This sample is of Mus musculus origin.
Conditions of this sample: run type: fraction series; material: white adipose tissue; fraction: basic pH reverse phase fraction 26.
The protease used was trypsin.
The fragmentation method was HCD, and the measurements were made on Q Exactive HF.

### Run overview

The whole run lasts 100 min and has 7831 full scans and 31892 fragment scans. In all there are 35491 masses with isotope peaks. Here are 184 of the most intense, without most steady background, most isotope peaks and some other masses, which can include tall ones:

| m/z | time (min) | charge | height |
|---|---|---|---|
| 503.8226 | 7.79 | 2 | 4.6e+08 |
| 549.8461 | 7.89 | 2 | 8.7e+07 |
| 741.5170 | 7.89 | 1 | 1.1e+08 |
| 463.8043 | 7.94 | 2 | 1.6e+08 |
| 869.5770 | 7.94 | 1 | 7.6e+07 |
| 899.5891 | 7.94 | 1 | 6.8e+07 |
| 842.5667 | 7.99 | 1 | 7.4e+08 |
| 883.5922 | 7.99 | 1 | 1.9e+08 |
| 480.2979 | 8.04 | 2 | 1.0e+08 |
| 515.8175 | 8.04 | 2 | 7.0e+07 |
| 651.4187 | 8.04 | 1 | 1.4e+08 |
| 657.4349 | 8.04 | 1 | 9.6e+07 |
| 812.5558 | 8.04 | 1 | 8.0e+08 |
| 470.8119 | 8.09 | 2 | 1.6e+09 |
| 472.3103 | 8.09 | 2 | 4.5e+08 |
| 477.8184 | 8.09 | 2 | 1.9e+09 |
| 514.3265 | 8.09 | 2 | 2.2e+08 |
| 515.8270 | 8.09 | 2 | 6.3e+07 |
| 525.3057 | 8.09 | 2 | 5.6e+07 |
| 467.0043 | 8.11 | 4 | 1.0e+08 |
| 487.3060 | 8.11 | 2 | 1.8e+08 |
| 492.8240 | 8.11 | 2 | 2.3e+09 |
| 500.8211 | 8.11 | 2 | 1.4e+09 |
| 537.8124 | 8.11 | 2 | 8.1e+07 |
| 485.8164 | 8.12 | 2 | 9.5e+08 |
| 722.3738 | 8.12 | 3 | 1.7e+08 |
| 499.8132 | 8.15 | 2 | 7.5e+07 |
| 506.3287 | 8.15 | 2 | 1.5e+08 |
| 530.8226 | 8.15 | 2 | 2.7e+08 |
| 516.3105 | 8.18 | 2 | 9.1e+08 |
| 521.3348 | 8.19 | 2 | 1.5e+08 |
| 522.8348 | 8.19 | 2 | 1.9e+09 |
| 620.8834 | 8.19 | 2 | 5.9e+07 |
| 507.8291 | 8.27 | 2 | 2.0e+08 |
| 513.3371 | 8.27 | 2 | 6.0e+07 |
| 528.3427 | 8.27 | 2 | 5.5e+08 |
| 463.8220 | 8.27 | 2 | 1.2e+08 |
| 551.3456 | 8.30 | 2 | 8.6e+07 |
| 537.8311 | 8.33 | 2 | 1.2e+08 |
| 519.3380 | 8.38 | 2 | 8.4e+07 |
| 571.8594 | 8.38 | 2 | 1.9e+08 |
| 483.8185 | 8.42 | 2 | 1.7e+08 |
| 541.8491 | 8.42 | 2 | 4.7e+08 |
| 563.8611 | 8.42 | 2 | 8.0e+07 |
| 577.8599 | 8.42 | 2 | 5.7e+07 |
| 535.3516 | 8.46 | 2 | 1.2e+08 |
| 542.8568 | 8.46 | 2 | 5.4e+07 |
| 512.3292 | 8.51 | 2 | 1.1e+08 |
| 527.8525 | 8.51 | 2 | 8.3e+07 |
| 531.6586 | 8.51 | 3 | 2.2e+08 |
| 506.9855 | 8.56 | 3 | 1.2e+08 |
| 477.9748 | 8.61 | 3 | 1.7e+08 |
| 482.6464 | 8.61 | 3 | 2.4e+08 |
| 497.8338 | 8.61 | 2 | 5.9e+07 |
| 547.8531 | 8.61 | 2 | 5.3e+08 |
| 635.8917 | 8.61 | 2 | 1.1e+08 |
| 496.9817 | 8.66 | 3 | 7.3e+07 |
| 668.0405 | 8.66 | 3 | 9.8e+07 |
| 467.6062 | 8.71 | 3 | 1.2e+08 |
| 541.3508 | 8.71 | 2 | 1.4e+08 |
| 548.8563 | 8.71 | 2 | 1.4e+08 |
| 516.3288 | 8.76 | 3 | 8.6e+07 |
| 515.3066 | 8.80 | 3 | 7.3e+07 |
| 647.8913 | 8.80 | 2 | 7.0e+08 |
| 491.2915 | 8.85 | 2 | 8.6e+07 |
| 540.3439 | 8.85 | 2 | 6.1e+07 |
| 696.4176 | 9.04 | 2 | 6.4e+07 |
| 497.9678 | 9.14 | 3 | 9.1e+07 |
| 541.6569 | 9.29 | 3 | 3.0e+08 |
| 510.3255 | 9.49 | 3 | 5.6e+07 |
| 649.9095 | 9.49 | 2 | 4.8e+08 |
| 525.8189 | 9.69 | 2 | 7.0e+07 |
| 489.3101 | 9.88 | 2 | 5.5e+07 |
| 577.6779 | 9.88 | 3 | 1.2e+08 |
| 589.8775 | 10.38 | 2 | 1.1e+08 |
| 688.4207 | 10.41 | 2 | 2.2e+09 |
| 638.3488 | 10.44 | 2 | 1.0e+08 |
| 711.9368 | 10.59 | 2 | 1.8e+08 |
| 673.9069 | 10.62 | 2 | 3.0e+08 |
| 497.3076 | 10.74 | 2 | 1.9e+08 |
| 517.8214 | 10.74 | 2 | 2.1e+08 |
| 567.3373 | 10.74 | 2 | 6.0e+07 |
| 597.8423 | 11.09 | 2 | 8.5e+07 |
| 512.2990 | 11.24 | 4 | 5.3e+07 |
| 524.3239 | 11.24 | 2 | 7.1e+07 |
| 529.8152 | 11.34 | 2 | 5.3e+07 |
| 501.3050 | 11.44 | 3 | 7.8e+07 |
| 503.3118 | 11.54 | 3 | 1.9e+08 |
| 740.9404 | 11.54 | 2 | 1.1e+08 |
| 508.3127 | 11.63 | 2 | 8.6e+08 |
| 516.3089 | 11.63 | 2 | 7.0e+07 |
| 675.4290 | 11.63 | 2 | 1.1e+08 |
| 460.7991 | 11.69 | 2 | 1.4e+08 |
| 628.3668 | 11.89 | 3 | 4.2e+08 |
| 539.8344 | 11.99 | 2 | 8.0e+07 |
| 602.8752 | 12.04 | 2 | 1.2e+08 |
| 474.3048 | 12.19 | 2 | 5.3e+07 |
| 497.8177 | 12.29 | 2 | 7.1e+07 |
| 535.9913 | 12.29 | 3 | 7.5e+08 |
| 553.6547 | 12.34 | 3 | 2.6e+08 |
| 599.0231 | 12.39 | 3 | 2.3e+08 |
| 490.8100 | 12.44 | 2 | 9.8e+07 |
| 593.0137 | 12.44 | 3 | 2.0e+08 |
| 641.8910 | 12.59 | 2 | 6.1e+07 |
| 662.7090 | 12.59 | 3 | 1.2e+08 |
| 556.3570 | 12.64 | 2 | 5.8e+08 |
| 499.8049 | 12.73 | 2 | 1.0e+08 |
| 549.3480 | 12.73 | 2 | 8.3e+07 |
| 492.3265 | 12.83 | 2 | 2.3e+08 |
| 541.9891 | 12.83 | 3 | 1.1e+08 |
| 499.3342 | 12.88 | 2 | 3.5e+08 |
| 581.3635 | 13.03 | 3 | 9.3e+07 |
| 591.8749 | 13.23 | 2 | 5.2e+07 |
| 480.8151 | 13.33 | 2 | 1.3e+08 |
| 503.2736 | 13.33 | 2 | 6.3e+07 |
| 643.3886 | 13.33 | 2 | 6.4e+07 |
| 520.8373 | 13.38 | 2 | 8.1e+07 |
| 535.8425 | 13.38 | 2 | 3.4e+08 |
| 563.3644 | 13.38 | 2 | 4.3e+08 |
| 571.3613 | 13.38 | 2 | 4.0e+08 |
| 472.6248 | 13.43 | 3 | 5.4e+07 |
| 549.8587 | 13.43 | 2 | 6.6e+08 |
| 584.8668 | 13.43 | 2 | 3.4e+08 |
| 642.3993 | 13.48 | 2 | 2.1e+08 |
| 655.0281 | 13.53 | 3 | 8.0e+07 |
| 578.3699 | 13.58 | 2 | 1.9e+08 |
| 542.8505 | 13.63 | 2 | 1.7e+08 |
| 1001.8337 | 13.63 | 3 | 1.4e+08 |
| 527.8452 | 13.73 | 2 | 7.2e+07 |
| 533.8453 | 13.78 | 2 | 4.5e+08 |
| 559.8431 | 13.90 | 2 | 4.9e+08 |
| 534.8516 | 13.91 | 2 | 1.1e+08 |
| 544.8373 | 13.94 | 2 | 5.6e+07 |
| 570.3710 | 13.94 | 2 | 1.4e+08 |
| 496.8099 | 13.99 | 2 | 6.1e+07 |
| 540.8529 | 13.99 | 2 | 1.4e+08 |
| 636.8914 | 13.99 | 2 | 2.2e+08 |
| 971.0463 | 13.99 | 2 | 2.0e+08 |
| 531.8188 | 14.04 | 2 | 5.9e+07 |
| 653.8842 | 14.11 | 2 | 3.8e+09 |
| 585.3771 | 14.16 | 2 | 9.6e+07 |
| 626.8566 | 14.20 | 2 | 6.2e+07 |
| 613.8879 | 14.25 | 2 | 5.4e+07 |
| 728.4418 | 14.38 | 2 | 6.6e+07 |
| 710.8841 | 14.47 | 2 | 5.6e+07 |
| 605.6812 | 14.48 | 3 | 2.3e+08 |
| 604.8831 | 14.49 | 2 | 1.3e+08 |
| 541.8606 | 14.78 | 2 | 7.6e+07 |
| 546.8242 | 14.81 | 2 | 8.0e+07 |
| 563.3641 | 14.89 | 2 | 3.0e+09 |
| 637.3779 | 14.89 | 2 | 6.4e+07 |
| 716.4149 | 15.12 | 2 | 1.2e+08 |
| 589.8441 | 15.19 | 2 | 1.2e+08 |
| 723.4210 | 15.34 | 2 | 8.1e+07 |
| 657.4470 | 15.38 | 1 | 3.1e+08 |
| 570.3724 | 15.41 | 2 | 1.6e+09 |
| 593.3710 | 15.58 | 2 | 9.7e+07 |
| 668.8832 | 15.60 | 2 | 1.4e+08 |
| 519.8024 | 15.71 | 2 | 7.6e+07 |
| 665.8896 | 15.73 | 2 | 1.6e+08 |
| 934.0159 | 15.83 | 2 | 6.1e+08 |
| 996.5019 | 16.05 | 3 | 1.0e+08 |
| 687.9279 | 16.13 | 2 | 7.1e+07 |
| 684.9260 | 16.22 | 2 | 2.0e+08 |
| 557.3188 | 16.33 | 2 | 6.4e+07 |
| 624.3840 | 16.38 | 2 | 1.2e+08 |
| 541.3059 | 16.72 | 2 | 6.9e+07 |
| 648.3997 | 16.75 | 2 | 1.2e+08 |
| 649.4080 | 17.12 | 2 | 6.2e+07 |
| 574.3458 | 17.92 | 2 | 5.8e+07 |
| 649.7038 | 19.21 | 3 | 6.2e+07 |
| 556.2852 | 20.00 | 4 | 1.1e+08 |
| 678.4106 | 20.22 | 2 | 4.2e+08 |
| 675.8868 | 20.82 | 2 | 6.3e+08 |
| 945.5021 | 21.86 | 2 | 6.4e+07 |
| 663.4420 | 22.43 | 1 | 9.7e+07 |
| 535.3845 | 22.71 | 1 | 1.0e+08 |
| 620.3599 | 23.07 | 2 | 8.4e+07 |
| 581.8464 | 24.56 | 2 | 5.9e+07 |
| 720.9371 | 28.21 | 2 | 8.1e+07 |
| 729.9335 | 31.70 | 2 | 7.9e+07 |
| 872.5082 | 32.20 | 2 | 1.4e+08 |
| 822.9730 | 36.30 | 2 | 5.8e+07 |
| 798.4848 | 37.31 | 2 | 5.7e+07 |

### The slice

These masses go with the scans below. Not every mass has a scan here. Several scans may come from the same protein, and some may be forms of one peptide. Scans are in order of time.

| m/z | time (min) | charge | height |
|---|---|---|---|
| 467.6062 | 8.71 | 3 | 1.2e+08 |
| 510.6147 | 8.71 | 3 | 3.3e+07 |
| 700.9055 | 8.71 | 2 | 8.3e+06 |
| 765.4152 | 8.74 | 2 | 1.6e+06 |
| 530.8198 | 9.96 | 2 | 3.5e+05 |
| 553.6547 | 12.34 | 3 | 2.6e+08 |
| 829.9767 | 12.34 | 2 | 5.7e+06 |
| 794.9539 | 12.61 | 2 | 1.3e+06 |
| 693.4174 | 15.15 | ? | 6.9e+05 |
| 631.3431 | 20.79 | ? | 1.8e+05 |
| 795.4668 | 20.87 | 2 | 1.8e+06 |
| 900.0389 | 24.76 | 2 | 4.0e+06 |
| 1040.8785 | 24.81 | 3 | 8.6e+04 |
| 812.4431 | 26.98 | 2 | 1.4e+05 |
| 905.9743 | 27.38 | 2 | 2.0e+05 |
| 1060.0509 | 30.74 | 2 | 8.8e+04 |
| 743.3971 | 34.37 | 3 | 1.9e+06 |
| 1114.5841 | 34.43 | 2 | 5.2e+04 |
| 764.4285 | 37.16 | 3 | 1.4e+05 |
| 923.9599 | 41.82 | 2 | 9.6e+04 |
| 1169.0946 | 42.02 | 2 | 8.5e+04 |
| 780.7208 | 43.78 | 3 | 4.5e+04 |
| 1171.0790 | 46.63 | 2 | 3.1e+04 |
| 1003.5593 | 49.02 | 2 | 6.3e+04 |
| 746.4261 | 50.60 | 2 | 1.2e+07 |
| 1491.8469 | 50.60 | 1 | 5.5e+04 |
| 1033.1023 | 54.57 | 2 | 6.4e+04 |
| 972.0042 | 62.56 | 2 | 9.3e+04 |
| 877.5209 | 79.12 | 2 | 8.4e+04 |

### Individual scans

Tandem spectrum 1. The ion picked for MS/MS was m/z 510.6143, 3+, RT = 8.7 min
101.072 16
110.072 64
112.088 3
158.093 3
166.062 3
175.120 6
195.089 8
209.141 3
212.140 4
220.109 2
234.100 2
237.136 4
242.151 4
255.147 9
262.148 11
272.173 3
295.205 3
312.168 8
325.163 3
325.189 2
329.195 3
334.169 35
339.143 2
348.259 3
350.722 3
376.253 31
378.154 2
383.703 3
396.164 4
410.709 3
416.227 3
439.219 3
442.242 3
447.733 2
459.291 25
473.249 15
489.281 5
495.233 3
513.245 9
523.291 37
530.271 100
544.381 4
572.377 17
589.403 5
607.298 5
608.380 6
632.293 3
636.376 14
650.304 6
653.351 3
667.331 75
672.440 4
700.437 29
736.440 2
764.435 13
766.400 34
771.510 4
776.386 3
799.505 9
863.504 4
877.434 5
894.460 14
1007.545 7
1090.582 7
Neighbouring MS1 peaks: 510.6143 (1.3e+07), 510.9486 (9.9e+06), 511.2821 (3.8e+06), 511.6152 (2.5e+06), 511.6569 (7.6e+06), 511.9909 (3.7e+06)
Assignment: [+304.2071]-AM[+15.9949]LQVHGGSGPR
Estimated probability: 99%
Protein: Basement membrane-specific heparan sulfate proteoglycan core protein (Hspg2, E9PZ16)
Matched peaks:
175.120 y1
272.173 y2
329.195 y3
416.227 y4
473.249 y5
530.271 y6
667.331 y7
334.169 y7++
766.400 y8
383.703 y8++
894.460 y9
447.733 y9++
1007.545 y10
376.253 b1
523.291 b2
636.376 b3
764.435 b4
863.504 b5
158.093 y1-NH3
255.147 y2-NH3
312.168 y3-NH3
513.245 y6-NH3
650.304 y7-NH3
325.163 y7-H2O++
877.434 y9-NH3
439.219 y9-NH3++
1090.582 y11-CH4SO
459.291 b2-CH4SO
572.377 b3-CH4SO
700.437 b4-CH4SO
799.505 b5-CH4SO
348.259 a1
608.380 a3
736.440 a4
489.281 p-CH4SO+++
195.089 HG internal
209.141 VH-CO internal
237.136 VH internal
242.151 LQ internal
339.143 HGGS internal
101.072 immonium Q
110.072 immonium H
112.088 immonium R-NH3

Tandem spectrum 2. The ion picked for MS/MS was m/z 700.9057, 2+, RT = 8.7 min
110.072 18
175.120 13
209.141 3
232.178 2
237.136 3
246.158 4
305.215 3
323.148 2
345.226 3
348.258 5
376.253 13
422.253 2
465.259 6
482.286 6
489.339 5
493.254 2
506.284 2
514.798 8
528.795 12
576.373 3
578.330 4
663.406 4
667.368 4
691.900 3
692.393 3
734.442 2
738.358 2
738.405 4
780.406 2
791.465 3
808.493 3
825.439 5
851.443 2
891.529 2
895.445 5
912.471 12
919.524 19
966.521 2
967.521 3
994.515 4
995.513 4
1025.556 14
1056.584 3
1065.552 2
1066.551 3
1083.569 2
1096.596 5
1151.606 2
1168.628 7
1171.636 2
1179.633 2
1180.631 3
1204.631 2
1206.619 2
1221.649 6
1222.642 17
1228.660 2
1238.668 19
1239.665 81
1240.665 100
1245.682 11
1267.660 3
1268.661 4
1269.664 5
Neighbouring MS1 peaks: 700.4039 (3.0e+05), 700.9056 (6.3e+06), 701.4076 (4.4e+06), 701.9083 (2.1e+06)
Assignment: [+304.2071]-ALSSAGQHVAR
Estimated probability: 99%
Protein: Basement membrane-specific heparan sulfate proteoglycan core protein (Hspg2, E9PZ16)
Matched peaks:
175.120 y1
246.158 y2
345.226 y3
482.286 y4
667.368 y6
738.405 y7
825.439 y8
912.471 y9
1025.556 y10
376.253 b1
489.339 b2
576.373 b3
663.406 b4
734.442 b5
791.465 b6
919.524 b7
1056.584 b8
528.795 b8++
578.330 b9++
465.259 y4-NH3
895.445 y9-NH3
348.258 a1
891.529 a7
691.900 p-H2O++
692.393 p-NH3++
323.148 GQH internal
110.072 immonium H
305.215 tag ion

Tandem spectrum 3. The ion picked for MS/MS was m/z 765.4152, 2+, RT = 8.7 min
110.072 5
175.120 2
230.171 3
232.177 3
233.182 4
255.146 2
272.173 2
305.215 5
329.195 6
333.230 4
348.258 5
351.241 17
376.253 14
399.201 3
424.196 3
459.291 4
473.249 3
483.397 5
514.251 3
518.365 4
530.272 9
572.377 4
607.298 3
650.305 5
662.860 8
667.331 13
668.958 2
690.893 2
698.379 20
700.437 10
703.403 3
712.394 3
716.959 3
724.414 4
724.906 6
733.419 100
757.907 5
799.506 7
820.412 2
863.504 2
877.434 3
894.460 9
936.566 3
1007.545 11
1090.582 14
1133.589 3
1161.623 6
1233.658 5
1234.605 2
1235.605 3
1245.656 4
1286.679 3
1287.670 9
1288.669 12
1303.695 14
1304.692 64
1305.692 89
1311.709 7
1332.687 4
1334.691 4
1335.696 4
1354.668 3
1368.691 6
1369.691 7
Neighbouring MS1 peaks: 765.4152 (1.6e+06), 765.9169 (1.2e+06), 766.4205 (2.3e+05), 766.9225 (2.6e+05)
The same neutral mass as scan 1, at another charge and at about the same time. The peaks in common include scan 1's y1, y2, y3, y5, y6, y7, y9 and y10.
Assignment: [+304.2071]-AM[+15.9949]LQVHGGSGPR
Estimated probability: 99%
Protein: Basement membrane-specific heparan sulfate proteoglycan core protein (Hspg2, E9PZ16)
Matched peaks:
175.120 y1
272.173 y2
329.195 y3
473.249 y5
530.272 y6
667.331 y7
894.460 y9
1007.545 y10
376.253 b1
863.504 b5
255.146 y2-NH3
399.201 y4-NH3
650.305 y7-NH3
877.434 y9-NH3
1090.582 y11-CH4SO
459.291 b2-CH4SO
572.377 b3-CH4SO
700.437 b4-CH4SO
799.506 b5-CH4SO
936.566 b6-CH4SO
348.258 a1
733.419 p-CH4SO++
110.072 immonium H
305.215 tag ion

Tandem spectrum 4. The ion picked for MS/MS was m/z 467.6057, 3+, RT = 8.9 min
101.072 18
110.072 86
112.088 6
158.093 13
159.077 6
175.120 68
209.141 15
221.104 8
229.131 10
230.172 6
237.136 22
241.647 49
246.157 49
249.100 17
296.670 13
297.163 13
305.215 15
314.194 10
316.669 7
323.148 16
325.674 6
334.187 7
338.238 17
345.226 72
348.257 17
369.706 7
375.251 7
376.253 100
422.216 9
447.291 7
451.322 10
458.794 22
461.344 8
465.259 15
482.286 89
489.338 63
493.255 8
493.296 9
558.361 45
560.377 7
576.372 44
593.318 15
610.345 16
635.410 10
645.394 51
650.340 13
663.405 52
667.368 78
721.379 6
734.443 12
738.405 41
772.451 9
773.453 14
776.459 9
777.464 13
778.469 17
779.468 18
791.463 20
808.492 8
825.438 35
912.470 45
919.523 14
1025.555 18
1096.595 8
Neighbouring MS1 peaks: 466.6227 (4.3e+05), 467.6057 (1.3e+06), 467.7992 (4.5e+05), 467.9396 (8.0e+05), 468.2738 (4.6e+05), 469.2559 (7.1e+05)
Same neutral mass as scan 2, in a different charge state and at about the same time. Recurring here: scan 2's y2, y3, y4, y6, y7, y8, y9 and y10.
Assignment: [+304.2071]-ALSSAGQHVAR
Estimated probability: 99%
Protein: Basement membrane-specific heparan sulfate proteoglycan core protein (Hspg2, E9PZ16)
Matched peaks:
175.120 y1
246.157 y2
345.226 y3
482.286 y4
241.647 y4++
610.345 y5
667.368 y6
334.187 y6++
738.405 y7
369.706 y7++
825.438 y8
912.470 y9
1025.555 y10
376.253 b1
489.338 b2
576.372 b3
663.405 b4
734.443 b5
791.463 b6
919.523 b7
158.093 y1-NH3
229.131 y2-NH3
465.259 y4-NH3
593.318 y5-NH3
297.163 y5-NH3++
650.340 y6-NH3
325.674 y6-NH3++
721.379 y7-NH3
558.361 b3-H2O
645.394 b4-H2O
773.453 b6-H2O
348.257 a1
461.344 a2
635.410 a4
159.077 SA internal
209.141 HV-CO internal
237.136 HV internal
323.148 GQH internal
422.216 GQHV internal
101.072 immonium Q
110.072 immonium H
112.088 immonium R-NH3
305.215 tag ion

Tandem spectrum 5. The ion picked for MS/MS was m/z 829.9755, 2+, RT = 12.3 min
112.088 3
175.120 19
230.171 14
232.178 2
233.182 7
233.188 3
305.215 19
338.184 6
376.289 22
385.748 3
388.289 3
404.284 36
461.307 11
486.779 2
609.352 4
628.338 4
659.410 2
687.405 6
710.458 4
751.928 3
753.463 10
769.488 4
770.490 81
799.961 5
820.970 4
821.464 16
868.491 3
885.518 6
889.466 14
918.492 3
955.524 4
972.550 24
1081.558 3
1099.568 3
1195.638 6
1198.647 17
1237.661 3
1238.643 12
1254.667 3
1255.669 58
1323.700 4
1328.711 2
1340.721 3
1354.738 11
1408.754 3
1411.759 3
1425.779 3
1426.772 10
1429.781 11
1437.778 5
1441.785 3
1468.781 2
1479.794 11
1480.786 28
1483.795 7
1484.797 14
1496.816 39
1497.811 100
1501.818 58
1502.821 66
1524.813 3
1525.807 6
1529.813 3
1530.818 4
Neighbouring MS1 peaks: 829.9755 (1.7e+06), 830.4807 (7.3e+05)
Assignment: [+304.2071]-VGPESDK[+304.2071]YR
Estimated probability: 99%
Protein: Fibrinogen gamma chain (Fgg, Q8VCM7)
Matched peaks:
175.120 y1
338.184 y2
770.490 y3
885.518 y4
972.550 y5
486.779 y5++
1198.647 y7
1255.669 y8
628.338 y8++
404.284 b1
461.307 b2
687.405 b4
889.466 b6
753.463 y3-NH3
868.491 y4-NH3
955.524 y5-NH3
1237.661 y8-H2O
1238.643 y8-NH3
376.289 a1
659.410 a4
820.970 p-H2O++
821.464 p-NH3++
112.088 immonium R-NH3
305.215 tag ion

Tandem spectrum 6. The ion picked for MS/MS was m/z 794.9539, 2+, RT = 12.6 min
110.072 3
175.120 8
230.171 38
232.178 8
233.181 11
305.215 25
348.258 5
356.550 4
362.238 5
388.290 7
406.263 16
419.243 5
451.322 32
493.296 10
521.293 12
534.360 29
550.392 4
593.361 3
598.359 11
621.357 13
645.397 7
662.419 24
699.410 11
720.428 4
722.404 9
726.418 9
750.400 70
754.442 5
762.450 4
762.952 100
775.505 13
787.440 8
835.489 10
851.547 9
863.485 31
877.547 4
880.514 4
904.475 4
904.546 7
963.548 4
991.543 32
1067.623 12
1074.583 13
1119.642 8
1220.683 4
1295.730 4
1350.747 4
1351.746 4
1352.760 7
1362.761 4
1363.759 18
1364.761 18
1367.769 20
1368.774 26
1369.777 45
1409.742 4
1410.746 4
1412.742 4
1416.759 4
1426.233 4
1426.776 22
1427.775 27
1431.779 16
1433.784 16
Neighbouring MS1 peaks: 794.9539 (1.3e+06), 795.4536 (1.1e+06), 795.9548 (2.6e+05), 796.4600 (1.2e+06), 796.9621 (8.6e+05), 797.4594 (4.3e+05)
Assignment: [+304.2071]-TSQEIQM[+15.9949]K[+304.2071]
Estimated probability: 85%
Lower-ranked matches: [+304.2071]-TSQELQM[+15.9949]K[+304.2071] - 15%
Protein: Phosphatidylinositol 3-kinase regulatory subunit alpha (Pik3r1, P26450) (or a close relative)
Matched peaks (top candidate):
451.322 y1
598.359 y2
726.418 y3
406.263 b1
493.296 b2
621.357 b3
750.400 b4
863.485 b5
991.543 b6
534.360 y2-CH4SO
662.419 y3-CH4SO
775.505 y4-CH4SO
904.546 y5-CH4SO
1119.642 y7-CH4SO
1074.583 b7-CH4SO
593.361 a3
722.404 a4
835.489 a5
963.548 a6
762.952 p-CH4SO++
305.215 tag ion

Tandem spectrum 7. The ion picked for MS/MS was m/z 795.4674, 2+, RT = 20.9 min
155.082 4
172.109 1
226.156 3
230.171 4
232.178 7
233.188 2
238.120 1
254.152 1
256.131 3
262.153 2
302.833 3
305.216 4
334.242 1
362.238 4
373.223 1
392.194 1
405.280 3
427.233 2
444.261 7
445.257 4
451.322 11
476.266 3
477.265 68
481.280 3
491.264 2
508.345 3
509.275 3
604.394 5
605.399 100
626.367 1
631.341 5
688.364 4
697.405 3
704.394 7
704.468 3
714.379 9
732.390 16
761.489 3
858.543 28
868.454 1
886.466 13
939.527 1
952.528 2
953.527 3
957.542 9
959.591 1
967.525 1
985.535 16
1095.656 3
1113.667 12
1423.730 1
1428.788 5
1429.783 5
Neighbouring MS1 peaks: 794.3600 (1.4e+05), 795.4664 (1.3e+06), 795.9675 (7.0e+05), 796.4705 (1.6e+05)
Assignment: [+304.2071]-GDPGTPGVPGK[+304.2071]
Estimated probability: 99%
Protein: Collagen alpha-1(IV) chain (Col4a1, P02463)
Matched peaks:
451.322 y1
508.345 y2
605.399 y3
704.468 y4
761.489 y5
858.543 y6
959.591 y7
1113.667 y9
362.238 b1
477.265 b2
631.341 b4
732.390 b5
886.466 b7
985.535 b8
1095.656 y9-H2O
714.379 b5-H2O
868.454 b7-H2O
967.525 b8-H2O
334.242 a1
704.394 a5
957.542 a8
155.082 PG internal
238.120 PGT-H2O internal
254.152 PGV internal
256.131 PGT internal
509.275 PGTPGV internal
305.216 tag ion

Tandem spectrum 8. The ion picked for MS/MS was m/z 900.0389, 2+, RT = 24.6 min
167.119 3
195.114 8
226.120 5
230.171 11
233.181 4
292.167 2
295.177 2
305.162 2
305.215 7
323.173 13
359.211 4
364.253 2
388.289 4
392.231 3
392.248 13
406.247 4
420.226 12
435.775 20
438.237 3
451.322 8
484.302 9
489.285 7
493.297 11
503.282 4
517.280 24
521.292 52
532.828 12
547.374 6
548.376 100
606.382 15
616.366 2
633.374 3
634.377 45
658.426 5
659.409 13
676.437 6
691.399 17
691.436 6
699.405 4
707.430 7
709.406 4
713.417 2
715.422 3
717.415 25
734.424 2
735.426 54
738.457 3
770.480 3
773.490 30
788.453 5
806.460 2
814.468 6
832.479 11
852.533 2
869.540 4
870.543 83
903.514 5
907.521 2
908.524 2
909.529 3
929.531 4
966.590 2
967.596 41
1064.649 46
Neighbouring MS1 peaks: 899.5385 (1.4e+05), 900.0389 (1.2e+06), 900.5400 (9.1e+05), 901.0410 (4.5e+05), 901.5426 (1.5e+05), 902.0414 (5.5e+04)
Assignment: [+304.2071]-SEITPPPPQPK[+304.2071]
Estimated probability: 99%
Protein: Lipoamide acyltransferase component of branched-chain alpha-keto acid dehydrogenase complex, mitochondrial (Dbt, P53395)
Matched peaks:
451.322 y1
548.376 y2
676.437 y3
773.490 y4
870.543 y5
435.775 y5++
967.596 y6
484.302 y6++
1064.649 y7
532.828 y7++
392.248 b1
521.292 b2
634.377 b3
735.426 b4
832.479 b5
929.531 b6
658.426 y3-H2O
659.409 y3-NH3
503.282 b2-H2O
616.366 b3-H2O
717.415 b4-H2O
814.468 b5-H2O
364.253 a1
493.297 a2
606.382 a3
707.430 a4
167.119 PP-CO internal
195.114 PP internal
226.120 PQ internal
292.167 PPP internal
323.173 PPQ internal
420.226 PPPQ internal
517.280 PPPPQ internal
305.215 tag ion

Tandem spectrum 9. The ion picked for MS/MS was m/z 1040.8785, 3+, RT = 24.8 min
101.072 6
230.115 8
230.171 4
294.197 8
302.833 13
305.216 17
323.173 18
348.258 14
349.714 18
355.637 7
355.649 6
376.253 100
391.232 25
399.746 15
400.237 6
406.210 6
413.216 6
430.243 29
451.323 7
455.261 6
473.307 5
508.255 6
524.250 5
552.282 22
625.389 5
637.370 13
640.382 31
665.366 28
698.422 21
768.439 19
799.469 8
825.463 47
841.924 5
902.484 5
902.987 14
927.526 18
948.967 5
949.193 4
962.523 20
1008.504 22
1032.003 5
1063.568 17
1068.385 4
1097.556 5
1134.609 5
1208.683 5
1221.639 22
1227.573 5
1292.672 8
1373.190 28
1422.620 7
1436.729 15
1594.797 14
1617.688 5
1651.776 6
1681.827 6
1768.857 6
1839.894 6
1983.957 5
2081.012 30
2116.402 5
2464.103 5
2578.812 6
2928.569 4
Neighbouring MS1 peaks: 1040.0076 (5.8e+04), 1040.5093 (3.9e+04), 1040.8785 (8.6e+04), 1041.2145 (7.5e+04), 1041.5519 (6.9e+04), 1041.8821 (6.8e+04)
Assignment: [+304.2071]-APPQTQLPSGASSGTGSASATHGGAPLPGTR
Estimated probability: 99%
Protein: Large proline-rich protein BAG6 (Bag6, Q9Z1R2)
Matched peaks:
430.243 y4
640.382 y6
768.439 y8
825.463 y9
962.523 y10
1063.568 y11
1134.609 y12
1221.639 y13
1292.672 y14
1436.729 y16
1594.797 y18
1681.827 y19
1768.857 y20
1839.894 y21
948.967 y22++
1983.957 y23
2081.012 y24
1097.556 y25++
1373.190 y30++
376.253 b1
473.307 b2
698.422 b4
799.469 b5
927.526 b6
413.216 y4-NH3
1032.003 y24-H2O++
348.258 a1
230.115 QT internal
323.173 PPQ internal
552.282 PPQTQ internal
665.366 PPQTQL internal
101.072 immonium Q
305.216 tag ion

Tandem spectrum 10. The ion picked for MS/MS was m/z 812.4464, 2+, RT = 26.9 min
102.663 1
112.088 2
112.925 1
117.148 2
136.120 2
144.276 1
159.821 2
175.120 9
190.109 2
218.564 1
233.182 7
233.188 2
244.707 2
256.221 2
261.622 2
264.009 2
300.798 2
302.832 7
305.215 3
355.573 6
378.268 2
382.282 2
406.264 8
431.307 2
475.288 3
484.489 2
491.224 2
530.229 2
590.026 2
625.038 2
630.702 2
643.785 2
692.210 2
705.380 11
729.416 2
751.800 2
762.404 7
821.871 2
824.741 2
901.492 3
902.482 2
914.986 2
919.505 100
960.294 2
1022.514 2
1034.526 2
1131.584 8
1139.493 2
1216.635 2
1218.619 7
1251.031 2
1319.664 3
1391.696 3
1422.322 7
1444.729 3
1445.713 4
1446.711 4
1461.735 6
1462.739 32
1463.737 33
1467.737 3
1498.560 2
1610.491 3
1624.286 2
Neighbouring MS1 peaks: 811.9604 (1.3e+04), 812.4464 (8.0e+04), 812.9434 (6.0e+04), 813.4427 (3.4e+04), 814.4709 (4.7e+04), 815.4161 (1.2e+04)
Assignment: [+304.2071]-TSPDGPYQVSLR
Estimated probability: 99%
Protein: Laminin subunit alpha-5 (Lama5, Q61001)
Matched peaks:
175.120 y1
919.505 y8
1034.526 y9
1131.584 y10
1218.619 y11
406.264 b1
705.380 b4
762.404 b5
1022.514 b7
901.492 y8-H2O
902.482 y8-NH3
475.288 b2-H2O
378.268 a1
530.229 PDGPY internal
112.088 immonium R-NH3
305.215 tag ion

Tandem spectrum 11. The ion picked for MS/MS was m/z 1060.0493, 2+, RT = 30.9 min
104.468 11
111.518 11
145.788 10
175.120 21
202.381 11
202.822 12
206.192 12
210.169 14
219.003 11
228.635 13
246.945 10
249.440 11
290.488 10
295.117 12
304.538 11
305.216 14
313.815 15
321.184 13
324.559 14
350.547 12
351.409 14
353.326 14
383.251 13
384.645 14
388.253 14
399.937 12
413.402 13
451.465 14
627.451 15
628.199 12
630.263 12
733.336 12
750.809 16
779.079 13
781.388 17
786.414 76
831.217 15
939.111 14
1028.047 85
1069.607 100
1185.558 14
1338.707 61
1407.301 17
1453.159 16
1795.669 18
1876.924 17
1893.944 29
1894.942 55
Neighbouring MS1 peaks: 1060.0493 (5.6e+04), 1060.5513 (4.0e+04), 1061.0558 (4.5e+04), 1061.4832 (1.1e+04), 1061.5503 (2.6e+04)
Assignment: [+304.2071]-M[+15.9949]GQGSPGDALVPSGEQLR
Estimated probability: 60%
Protein: Laminin subunit alpha-5 (Lama5, Q61001), if the peptide is right
Matched peaks:
175.120 y1
786.414 y7
1069.607 y10
1338.707 y13
781.388 b5
1028.047 p-CH4SO++
305.216 tag ion

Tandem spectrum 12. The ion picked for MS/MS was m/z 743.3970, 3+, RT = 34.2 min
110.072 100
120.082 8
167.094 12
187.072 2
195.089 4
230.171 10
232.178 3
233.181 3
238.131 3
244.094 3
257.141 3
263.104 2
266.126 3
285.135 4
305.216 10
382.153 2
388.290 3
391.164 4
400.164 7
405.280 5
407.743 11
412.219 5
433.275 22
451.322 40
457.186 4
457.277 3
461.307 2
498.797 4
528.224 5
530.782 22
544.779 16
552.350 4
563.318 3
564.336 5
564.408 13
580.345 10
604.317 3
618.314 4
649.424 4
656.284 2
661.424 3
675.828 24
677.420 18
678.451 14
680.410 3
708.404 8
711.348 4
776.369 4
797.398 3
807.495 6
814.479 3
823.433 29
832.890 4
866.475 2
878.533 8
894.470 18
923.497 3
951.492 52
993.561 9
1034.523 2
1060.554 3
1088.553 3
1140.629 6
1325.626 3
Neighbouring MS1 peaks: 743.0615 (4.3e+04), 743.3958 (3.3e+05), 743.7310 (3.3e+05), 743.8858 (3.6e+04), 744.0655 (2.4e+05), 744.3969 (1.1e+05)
Assignment: [+304.2071]-QFQDAGHFDAENIK[+304.2071]
Estimated probability: 99%
Protein: Spectrin alpha chain, non-erythrocytic 1 (Sptan1, P16546)
Matched peaks:
451.322 y1
564.408 y2
678.451 y3
807.495 y4
878.533 y5
993.561 y6
1140.629 y7
433.275 b1
580.345 b2
708.404 b3
823.433 b4
894.470 b5
951.492 b6
1088.553 b7
544.779 b7++
618.314 b8++
675.828 b9++
711.348 b10++
832.890 b12++
661.424 y3-NH3
563.318 b2-NH3
405.280 a1
552.350 a2
680.410 a3
866.475 a5
923.497 a6
1060.554 a7
167.094 GH-CO internal
187.072 DA internal
195.089 GH internal
244.094 QD internal
257.141 HF-CO internal
263.104 FD internal
266.126 AGH internal
285.135 HF internal
391.164 FQD internal
400.164 HFD internal
457.186 GHFD internal
110.072 immonium H
120.082 immonium F
305.216 tag ion

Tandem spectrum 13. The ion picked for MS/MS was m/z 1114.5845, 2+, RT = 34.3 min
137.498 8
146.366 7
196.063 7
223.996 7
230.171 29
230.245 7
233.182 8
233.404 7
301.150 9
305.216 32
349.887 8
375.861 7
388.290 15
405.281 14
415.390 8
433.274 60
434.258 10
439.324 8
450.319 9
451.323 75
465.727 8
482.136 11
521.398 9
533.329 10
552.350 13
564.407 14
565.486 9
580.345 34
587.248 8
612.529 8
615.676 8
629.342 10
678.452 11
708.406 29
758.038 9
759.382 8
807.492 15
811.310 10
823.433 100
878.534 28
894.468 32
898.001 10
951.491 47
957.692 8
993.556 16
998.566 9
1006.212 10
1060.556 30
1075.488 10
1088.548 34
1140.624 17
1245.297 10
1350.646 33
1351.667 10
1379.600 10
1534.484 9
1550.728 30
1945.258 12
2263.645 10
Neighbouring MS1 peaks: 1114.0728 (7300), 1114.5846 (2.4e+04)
Same neutral mass as scan 12, at another charge and at about the same time. The peaks in common include scan 12's b7, y1, y2, y3, y4, y5, y6 and y7.
Assignment: [+304.2071]-QFQDAGHFDAENIK[+304.2071]
Estimated probability: 90%
Protein: Spectrin alpha chain, non-erythrocytic 1 (Sptan1, P16546)
Matched peaks:
451.323 y1
564.407 y2
678.452 y3
807.492 y4
878.534 y5
993.556 y6
1140.624 y7
433.274 b1
580.345 b2
708.406 b3
823.433 b4
894.468 b5
951.491 b6
1088.548 b7
1350.646 b9
1550.728 b11
405.281 a1
552.350 a2
1060.556 a7
305.216 tag ion

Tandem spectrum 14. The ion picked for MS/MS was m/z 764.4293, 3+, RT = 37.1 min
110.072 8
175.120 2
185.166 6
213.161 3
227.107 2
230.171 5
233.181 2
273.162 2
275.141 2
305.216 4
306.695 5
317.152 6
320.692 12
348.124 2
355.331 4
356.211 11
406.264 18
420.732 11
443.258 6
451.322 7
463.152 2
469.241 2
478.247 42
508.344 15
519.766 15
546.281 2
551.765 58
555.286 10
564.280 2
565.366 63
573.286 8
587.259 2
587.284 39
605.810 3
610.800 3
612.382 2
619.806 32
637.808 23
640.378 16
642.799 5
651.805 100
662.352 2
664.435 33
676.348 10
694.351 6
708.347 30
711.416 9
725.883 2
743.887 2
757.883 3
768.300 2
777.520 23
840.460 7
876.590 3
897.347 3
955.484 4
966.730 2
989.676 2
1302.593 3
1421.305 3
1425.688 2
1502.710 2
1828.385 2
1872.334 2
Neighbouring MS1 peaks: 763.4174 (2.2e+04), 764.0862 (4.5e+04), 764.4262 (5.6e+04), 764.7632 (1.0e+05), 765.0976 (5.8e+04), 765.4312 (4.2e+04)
Assignment: [+304.2071]-TPHAEDM[+15.9949]AELVIVGGK[+304.2071]
Estimated probability: 99%
Protein: Cadherin-13 (Cdh13, Q9WTR5)
Matched peaks:
451.322 y1
508.344 y2
565.366 y3
664.435 y4
777.520 y5
876.590 y6
989.676 y7
406.264 b1
640.378 b3
320.692 b3++
711.416 b4
356.211 b4++
840.460 b5
420.732 b5++
955.484 b6
478.247 b6++
551.765 b7++
587.284 b8++
1302.593 b9
651.805 b9++
708.347 b10++
757.883 b11++
469.241 b6-H2O++
642.799 b9-H2O++
612.382 a3
185.166 LV-CO internal
213.161 LV internal
348.124 M[+15.9949]AE internal
463.152 AEDM[+15.9949] internal
110.072 immonium H
305.216 tag ion

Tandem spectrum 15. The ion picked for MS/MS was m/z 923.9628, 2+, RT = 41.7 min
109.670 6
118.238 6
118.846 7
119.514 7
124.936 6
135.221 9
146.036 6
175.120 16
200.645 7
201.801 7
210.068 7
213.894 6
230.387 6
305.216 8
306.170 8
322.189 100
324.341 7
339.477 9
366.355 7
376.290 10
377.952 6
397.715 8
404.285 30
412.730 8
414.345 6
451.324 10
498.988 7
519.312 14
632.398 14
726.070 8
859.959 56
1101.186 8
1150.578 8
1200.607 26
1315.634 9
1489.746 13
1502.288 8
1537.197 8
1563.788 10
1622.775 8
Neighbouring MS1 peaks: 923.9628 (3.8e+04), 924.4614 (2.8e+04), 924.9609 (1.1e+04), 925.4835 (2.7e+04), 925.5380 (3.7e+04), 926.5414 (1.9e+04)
Assignment: [+304.2071]-VDIM[+15.9949]ENQIM[+15.9949]DFR
Estimated probability: 99%
Protein: Glutathione S-transferase Mu 5 (Gstm5, P48774)
Matched peaks:
175.120 y1
322.189 y2
404.285 b1
519.312 b2
632.398 b3
1150.578 b7
376.290 a1
305.216 tag ion

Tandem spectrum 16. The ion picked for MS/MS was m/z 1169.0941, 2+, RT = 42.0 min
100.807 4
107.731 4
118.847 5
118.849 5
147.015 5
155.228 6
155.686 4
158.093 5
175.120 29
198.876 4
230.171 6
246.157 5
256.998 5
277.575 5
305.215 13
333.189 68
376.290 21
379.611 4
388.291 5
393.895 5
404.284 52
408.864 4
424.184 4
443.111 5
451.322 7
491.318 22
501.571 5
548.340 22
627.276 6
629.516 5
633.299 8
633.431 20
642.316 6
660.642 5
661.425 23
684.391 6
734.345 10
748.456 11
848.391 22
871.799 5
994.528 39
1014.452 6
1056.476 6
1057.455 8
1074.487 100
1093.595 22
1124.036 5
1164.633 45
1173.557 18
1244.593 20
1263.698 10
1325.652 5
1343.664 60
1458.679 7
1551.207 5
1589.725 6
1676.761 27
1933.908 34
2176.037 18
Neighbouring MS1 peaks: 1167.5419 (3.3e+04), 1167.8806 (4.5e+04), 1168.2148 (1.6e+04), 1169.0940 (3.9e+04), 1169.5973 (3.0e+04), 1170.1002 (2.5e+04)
Assignment: [+304.2071]-VSGISMDVAVPENTGQDSAR
Estimated probability: 99%
Protein: Basement membrane-specific heparan sulfate proteoglycan core protein (Hspg2, E9PZ16)
Matched peaks:
175.120 y1
246.157 y2
333.189 y3
633.299 y6
734.345 y7
848.391 y8
1074.487 y10
1173.557 y11
1244.593 y12
1343.664 y13
1458.679 y14
1589.725 y15
1676.761 y16
1933.908 y19
404.284 b1
491.318 b2
548.340 b3
661.425 b4
748.456 b5
994.528 b7
1093.595 b8
1164.633 b9
1263.698 b10
158.093 y1-NH3
1056.476 y10-H2O
1057.455 y10-NH3
1325.652 y13-H2O
376.290 a1
633.431 a4
627.276 PENTGQ internal
305.215 tag ion

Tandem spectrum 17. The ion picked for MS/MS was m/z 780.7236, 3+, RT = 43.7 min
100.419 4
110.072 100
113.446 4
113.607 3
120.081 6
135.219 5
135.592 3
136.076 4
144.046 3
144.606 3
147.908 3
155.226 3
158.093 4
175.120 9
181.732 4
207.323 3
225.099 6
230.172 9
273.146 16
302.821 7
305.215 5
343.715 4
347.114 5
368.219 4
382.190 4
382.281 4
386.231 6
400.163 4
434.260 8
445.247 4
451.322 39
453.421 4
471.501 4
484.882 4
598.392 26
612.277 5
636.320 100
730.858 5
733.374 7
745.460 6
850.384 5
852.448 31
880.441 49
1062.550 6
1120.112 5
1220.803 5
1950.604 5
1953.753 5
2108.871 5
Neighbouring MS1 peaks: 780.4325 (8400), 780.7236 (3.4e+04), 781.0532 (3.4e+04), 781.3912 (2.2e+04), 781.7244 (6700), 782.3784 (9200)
Assignment: [+304.2071]-ESDPFHSSSSDDFFK[+304.2071]
Estimated probability: 99%
Protein: Epidermal growth factor receptor substrate 15-like 1 (Eps15l1, Q60902)
Matched peaks:
451.322 y1
598.392 y2
745.460 y3
1062.550 y6
730.858 y10++
434.260 b1
636.320 b3
733.374 b4
880.441 b5
852.448 a5
225.099 HS internal
382.190 PFH internal
110.072 immonium H
120.081 immonium F
305.215 tag ion

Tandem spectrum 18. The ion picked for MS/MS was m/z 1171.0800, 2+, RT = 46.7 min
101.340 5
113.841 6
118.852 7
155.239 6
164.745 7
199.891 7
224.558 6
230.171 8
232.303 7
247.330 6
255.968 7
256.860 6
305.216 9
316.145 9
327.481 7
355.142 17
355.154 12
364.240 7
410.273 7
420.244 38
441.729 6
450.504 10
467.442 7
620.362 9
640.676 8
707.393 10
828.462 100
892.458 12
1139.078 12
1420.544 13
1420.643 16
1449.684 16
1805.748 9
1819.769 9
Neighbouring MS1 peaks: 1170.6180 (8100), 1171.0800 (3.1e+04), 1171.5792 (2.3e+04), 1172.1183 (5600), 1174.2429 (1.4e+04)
Assignment: [+304.2071]-DLSSWGGPETDPASTM[+15.9949]TLR
Estimated probability: 60%
Protein: Protein mono-ADP-ribosyltransferase PARP9 (Parp9, Q8CAS9), if the peptide is right
Matched peaks:
892.458 y8
420.244 b1
620.362 b3
707.393 b4
1449.684 b11
828.462 y8-CH4SO
1139.078 p-CH4SO++
305.216 tag ion

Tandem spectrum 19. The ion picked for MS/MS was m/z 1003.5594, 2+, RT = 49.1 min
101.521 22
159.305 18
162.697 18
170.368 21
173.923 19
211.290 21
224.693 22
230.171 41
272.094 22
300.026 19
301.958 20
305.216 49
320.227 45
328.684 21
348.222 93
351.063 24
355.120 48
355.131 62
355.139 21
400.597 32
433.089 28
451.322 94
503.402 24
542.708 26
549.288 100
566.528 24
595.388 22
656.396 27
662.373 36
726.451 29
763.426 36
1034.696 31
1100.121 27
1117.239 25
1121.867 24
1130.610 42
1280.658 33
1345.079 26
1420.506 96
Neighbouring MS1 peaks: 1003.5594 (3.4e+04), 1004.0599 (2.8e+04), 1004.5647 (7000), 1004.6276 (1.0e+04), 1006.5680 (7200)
Assignment: [+304.2071]-EDLTLTTSDFQK[+304.2071]
Estimated probability: 99%
Protein: Peroxisomal ATPase PEX1 (Pex1, Q5BL07)
Matched peaks:
451.322 y1
726.451 y3
1130.610 y7
549.288 b2
662.373 b3
763.426 b4
1280.658 b9
305.216 tag ion

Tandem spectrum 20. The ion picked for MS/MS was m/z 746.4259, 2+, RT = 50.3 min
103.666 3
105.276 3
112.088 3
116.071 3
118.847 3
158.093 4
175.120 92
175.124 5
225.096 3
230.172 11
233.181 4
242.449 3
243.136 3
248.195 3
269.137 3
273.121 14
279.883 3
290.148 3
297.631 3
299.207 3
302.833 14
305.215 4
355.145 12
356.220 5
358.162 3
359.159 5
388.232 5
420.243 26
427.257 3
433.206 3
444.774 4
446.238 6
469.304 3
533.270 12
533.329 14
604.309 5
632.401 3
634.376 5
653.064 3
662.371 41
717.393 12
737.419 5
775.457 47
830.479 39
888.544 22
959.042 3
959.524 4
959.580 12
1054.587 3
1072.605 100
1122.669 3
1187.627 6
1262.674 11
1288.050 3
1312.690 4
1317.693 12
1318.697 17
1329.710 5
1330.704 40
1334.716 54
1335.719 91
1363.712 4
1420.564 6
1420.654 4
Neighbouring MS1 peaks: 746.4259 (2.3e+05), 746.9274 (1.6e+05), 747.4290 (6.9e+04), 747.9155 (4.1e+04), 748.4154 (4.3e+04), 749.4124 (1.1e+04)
Assignment: [+304.2071]-DLELLASGVDR
Estimated probability: 99%
Protein: Complement C3 (C3, P01027)
Matched peaks:
175.120 y1
290.148 y2
446.238 y4
533.270 y5
604.309 y6
717.393 y7
830.479 y8
959.524 y9
1072.605 y10
420.243 b1
533.329 b2
662.371 b3
775.457 b4
888.544 b5
959.580 b6
158.093 y1-NH3
273.121 y2-NH3
1054.587 y10-H2O
634.376 a3
737.419 p-H2O++
243.136 LE internal
356.220 LEL internal
359.159 SGVD internal
427.257 ELLA internal
469.304 LELL internal
112.088 immonium R-NH3
305.215 tag ion

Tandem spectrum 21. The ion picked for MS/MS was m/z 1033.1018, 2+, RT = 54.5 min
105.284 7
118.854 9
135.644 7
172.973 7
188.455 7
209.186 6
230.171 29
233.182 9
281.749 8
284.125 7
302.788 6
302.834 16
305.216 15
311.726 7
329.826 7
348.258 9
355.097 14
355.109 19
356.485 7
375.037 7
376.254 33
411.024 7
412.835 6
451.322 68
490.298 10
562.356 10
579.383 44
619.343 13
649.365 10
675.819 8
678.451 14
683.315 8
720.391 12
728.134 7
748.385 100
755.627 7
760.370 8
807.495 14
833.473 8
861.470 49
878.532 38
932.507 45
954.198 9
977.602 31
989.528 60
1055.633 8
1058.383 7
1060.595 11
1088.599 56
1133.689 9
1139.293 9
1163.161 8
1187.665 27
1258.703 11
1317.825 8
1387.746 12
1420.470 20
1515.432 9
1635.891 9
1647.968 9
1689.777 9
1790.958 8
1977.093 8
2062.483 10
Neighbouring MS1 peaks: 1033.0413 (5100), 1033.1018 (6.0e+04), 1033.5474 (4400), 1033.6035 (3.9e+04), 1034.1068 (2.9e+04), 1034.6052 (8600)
Assignment: [+304.2071]-ANEELAGVVAEVQK[+304.2071]
Estimated probability: 99%
Protein: Arginase-1 (Arg1, Q61176)
Matched peaks:
451.322 y1
579.383 y2
678.451 y3
807.495 y4
878.532 y5
977.602 y6
1133.689 y8
1317.825 y10
376.254 b1
490.298 b2
619.343 b3
748.385 b4
861.470 b5
932.507 b6
989.528 b7
1088.599 b8
1187.665 b9
1258.703 b10
1387.746 b11
562.356 y2-NH3
348.258 a1
720.391 a4
833.473 a5
305.216 tag ion

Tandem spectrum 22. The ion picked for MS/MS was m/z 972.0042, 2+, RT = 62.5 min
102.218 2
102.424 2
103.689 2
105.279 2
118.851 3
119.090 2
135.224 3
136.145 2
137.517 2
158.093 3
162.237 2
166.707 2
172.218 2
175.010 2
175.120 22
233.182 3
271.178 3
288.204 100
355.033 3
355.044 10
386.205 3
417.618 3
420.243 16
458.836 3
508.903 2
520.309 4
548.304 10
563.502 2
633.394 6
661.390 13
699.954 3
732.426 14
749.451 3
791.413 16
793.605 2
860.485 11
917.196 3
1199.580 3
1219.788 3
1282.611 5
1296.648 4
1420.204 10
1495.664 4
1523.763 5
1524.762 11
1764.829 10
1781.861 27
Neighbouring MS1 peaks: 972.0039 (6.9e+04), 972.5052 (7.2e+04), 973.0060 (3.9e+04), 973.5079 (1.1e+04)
Assignment: [+304.2071]-DQLAQYESGLMDLR
Estimated probability: 99%
Protein: Laminin subunit alpha-5 (Lama5, Q61001)
Matched peaks:
175.120 y1
288.204 y2
791.413 y7
1282.611 y11
1523.763 y13
420.243 b1
548.304 b2
661.390 b3
732.426 b4
860.485 b5
1296.648 b9
158.093 y1-NH3
271.178 y2-NH3
386.205 y3-NH3
520.309 a2
633.394 a3

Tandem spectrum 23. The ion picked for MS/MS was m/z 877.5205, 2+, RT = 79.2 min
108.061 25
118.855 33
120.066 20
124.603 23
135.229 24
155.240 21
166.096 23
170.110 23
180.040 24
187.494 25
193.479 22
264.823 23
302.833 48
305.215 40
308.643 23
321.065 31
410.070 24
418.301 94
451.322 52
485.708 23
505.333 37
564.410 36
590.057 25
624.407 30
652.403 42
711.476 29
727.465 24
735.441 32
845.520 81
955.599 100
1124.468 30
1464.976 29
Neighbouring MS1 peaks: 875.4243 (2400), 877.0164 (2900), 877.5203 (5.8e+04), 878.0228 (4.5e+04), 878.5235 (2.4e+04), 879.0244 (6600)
Assignment: [+304.2071]-LSFM[+15.9949]PFFLK[+304.2071]
Estimated probability: 99%
Protein: Lipoamide acyltransferase component of branched-chain alpha-keto acid dehydrogenase complex, mitochondrial (Dbt, P53395)
Matched peaks:
451.322 y1
564.410 y2
711.476 y3
955.599 y5
418.301 b1
505.333 b2
652.403 b3
735.441 b4-CH4SO
624.407 a3
845.520 p-CH4SO++
305.215 tag ion

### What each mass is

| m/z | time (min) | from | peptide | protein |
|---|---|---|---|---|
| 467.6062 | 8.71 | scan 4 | [+304.2071]-ALSSAGQHVAR | Hspg2 |
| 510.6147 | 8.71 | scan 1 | [+304.2071]-AM[+15.9949]LQVHGGSGPR | Hspg2 |
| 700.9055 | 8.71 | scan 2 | [+304.2071]-ALSSAGQHVAR | Hspg2 |
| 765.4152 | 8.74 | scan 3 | [+304.2071]-AM[+15.9949]LQVHGGSGPR | Hspg2 |
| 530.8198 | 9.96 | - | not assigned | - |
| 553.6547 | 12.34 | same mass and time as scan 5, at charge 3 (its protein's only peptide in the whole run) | [+304.2071]-VGPESDK[+304.2071]YR | Fgg (rests on one peptide) |
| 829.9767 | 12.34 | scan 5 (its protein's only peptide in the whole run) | [+304.2071]-VGPESDK[+304.2071]YR | Fgg (rests on one peptide) |
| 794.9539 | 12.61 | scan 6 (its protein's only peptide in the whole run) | [+304.2071]-TSQEIQM[+15.9949]K[+304.2071] | Pik3r1 (or a close relative) (rests on one peptide) |
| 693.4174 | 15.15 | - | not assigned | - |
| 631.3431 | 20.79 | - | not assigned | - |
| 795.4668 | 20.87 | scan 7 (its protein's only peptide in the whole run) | [+304.2071]-GDPGTPGVPGK[+304.2071] | Col4a1 (rests on one peptide) |
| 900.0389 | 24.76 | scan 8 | [+304.2071]-SEITPPPPQPK[+304.2071] | Dbt |
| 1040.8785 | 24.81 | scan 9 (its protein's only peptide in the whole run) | [+304.2071]-APPQTQLPSGASSGTGSASATHGGAPLPGTR | Bag6 (rests on one peptide) |
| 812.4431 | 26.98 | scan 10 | [+304.2071]-TSPDGPYQVSLR | Lama5 |
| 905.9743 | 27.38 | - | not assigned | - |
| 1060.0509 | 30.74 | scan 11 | [+304.2071]-M[+15.9949]GQGSPGDALVPSGEQLR (uncertain) | Lama5, if the peptide is right |
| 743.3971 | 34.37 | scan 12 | [+304.2071]-QFQDAGHFDAENIK[+304.2071] | Sptan1 |
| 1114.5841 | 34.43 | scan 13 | [+304.2071]-QFQDAGHFDAENIK[+304.2071] | Sptan1 |
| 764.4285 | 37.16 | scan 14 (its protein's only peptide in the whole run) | [+304.2071]-TPHAEDM[+15.9949]AELVIVGGK[+304.2071] | Cdh13 (rests on one peptide) |
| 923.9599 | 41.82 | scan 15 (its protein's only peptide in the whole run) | [+304.2071]-VDIM[+15.9949]ENQIM[+15.9949]DFR | Gstm5 (rests on one peptide) |
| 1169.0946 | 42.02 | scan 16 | [+304.2071]-VSGISMDVAVPENTGQDSAR | Hspg2 |
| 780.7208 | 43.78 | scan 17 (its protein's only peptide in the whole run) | [+304.2071]-ESDPFHSSSSDDFFK[+304.2071] | Eps15l1 (rests on one peptide) |
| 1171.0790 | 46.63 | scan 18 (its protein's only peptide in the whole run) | [+304.2071]-DLSSWGGPETDPASTM[+15.9949]TLR (uncertain) | Parp9, if the peptide is right (rests on one peptide) |
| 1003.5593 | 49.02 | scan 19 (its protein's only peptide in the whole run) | [+304.2071]-EDLTLTTSDFQK[+304.2071] | Pex1 (rests on one peptide) |
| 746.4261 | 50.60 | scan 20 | [+304.2071]-DLELLASGVDR | C3 |
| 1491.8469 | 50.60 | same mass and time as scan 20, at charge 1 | [+304.2071]-DLELLASGVDR | C3 |
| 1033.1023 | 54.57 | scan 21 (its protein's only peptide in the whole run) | [+304.2071]-ANEELAGVVAEVQK[+304.2071] | Arg1 (rests on one peptide) |
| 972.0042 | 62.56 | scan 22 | [+304.2071]-DQLAQYESGLMDLR | Lama5 |
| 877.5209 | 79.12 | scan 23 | [+304.2071]-LSFM[+15.9949]PFFLK[+304.2071] | Dbt |

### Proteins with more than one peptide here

- Scans 1, 2, 3, 4 and 16: 3 peptides of Basement membrane-specific heparan sulfate proteoglycan core protein (Hspg2, E9PZ16). These scans cover residues 1102-1121 and 1934-1956 of its 4383 residues.
- Scans 8 and 23: 2 peptides of Lipoamide acyltransferase component of branched-chain alpha-keto acid dehydrogenase complex, mitochondrial (Dbt, P53395). These scans cover residues 223-233 and 305-313 of its 482 residues.
- Scans 10 and 22: 2 peptides of Laminin subunit alpha-5 (Lama5, Q61001). These scans cover residues 2374-2387 and 3170-3181 of its 3718 residues. Scan 11 may belong here too.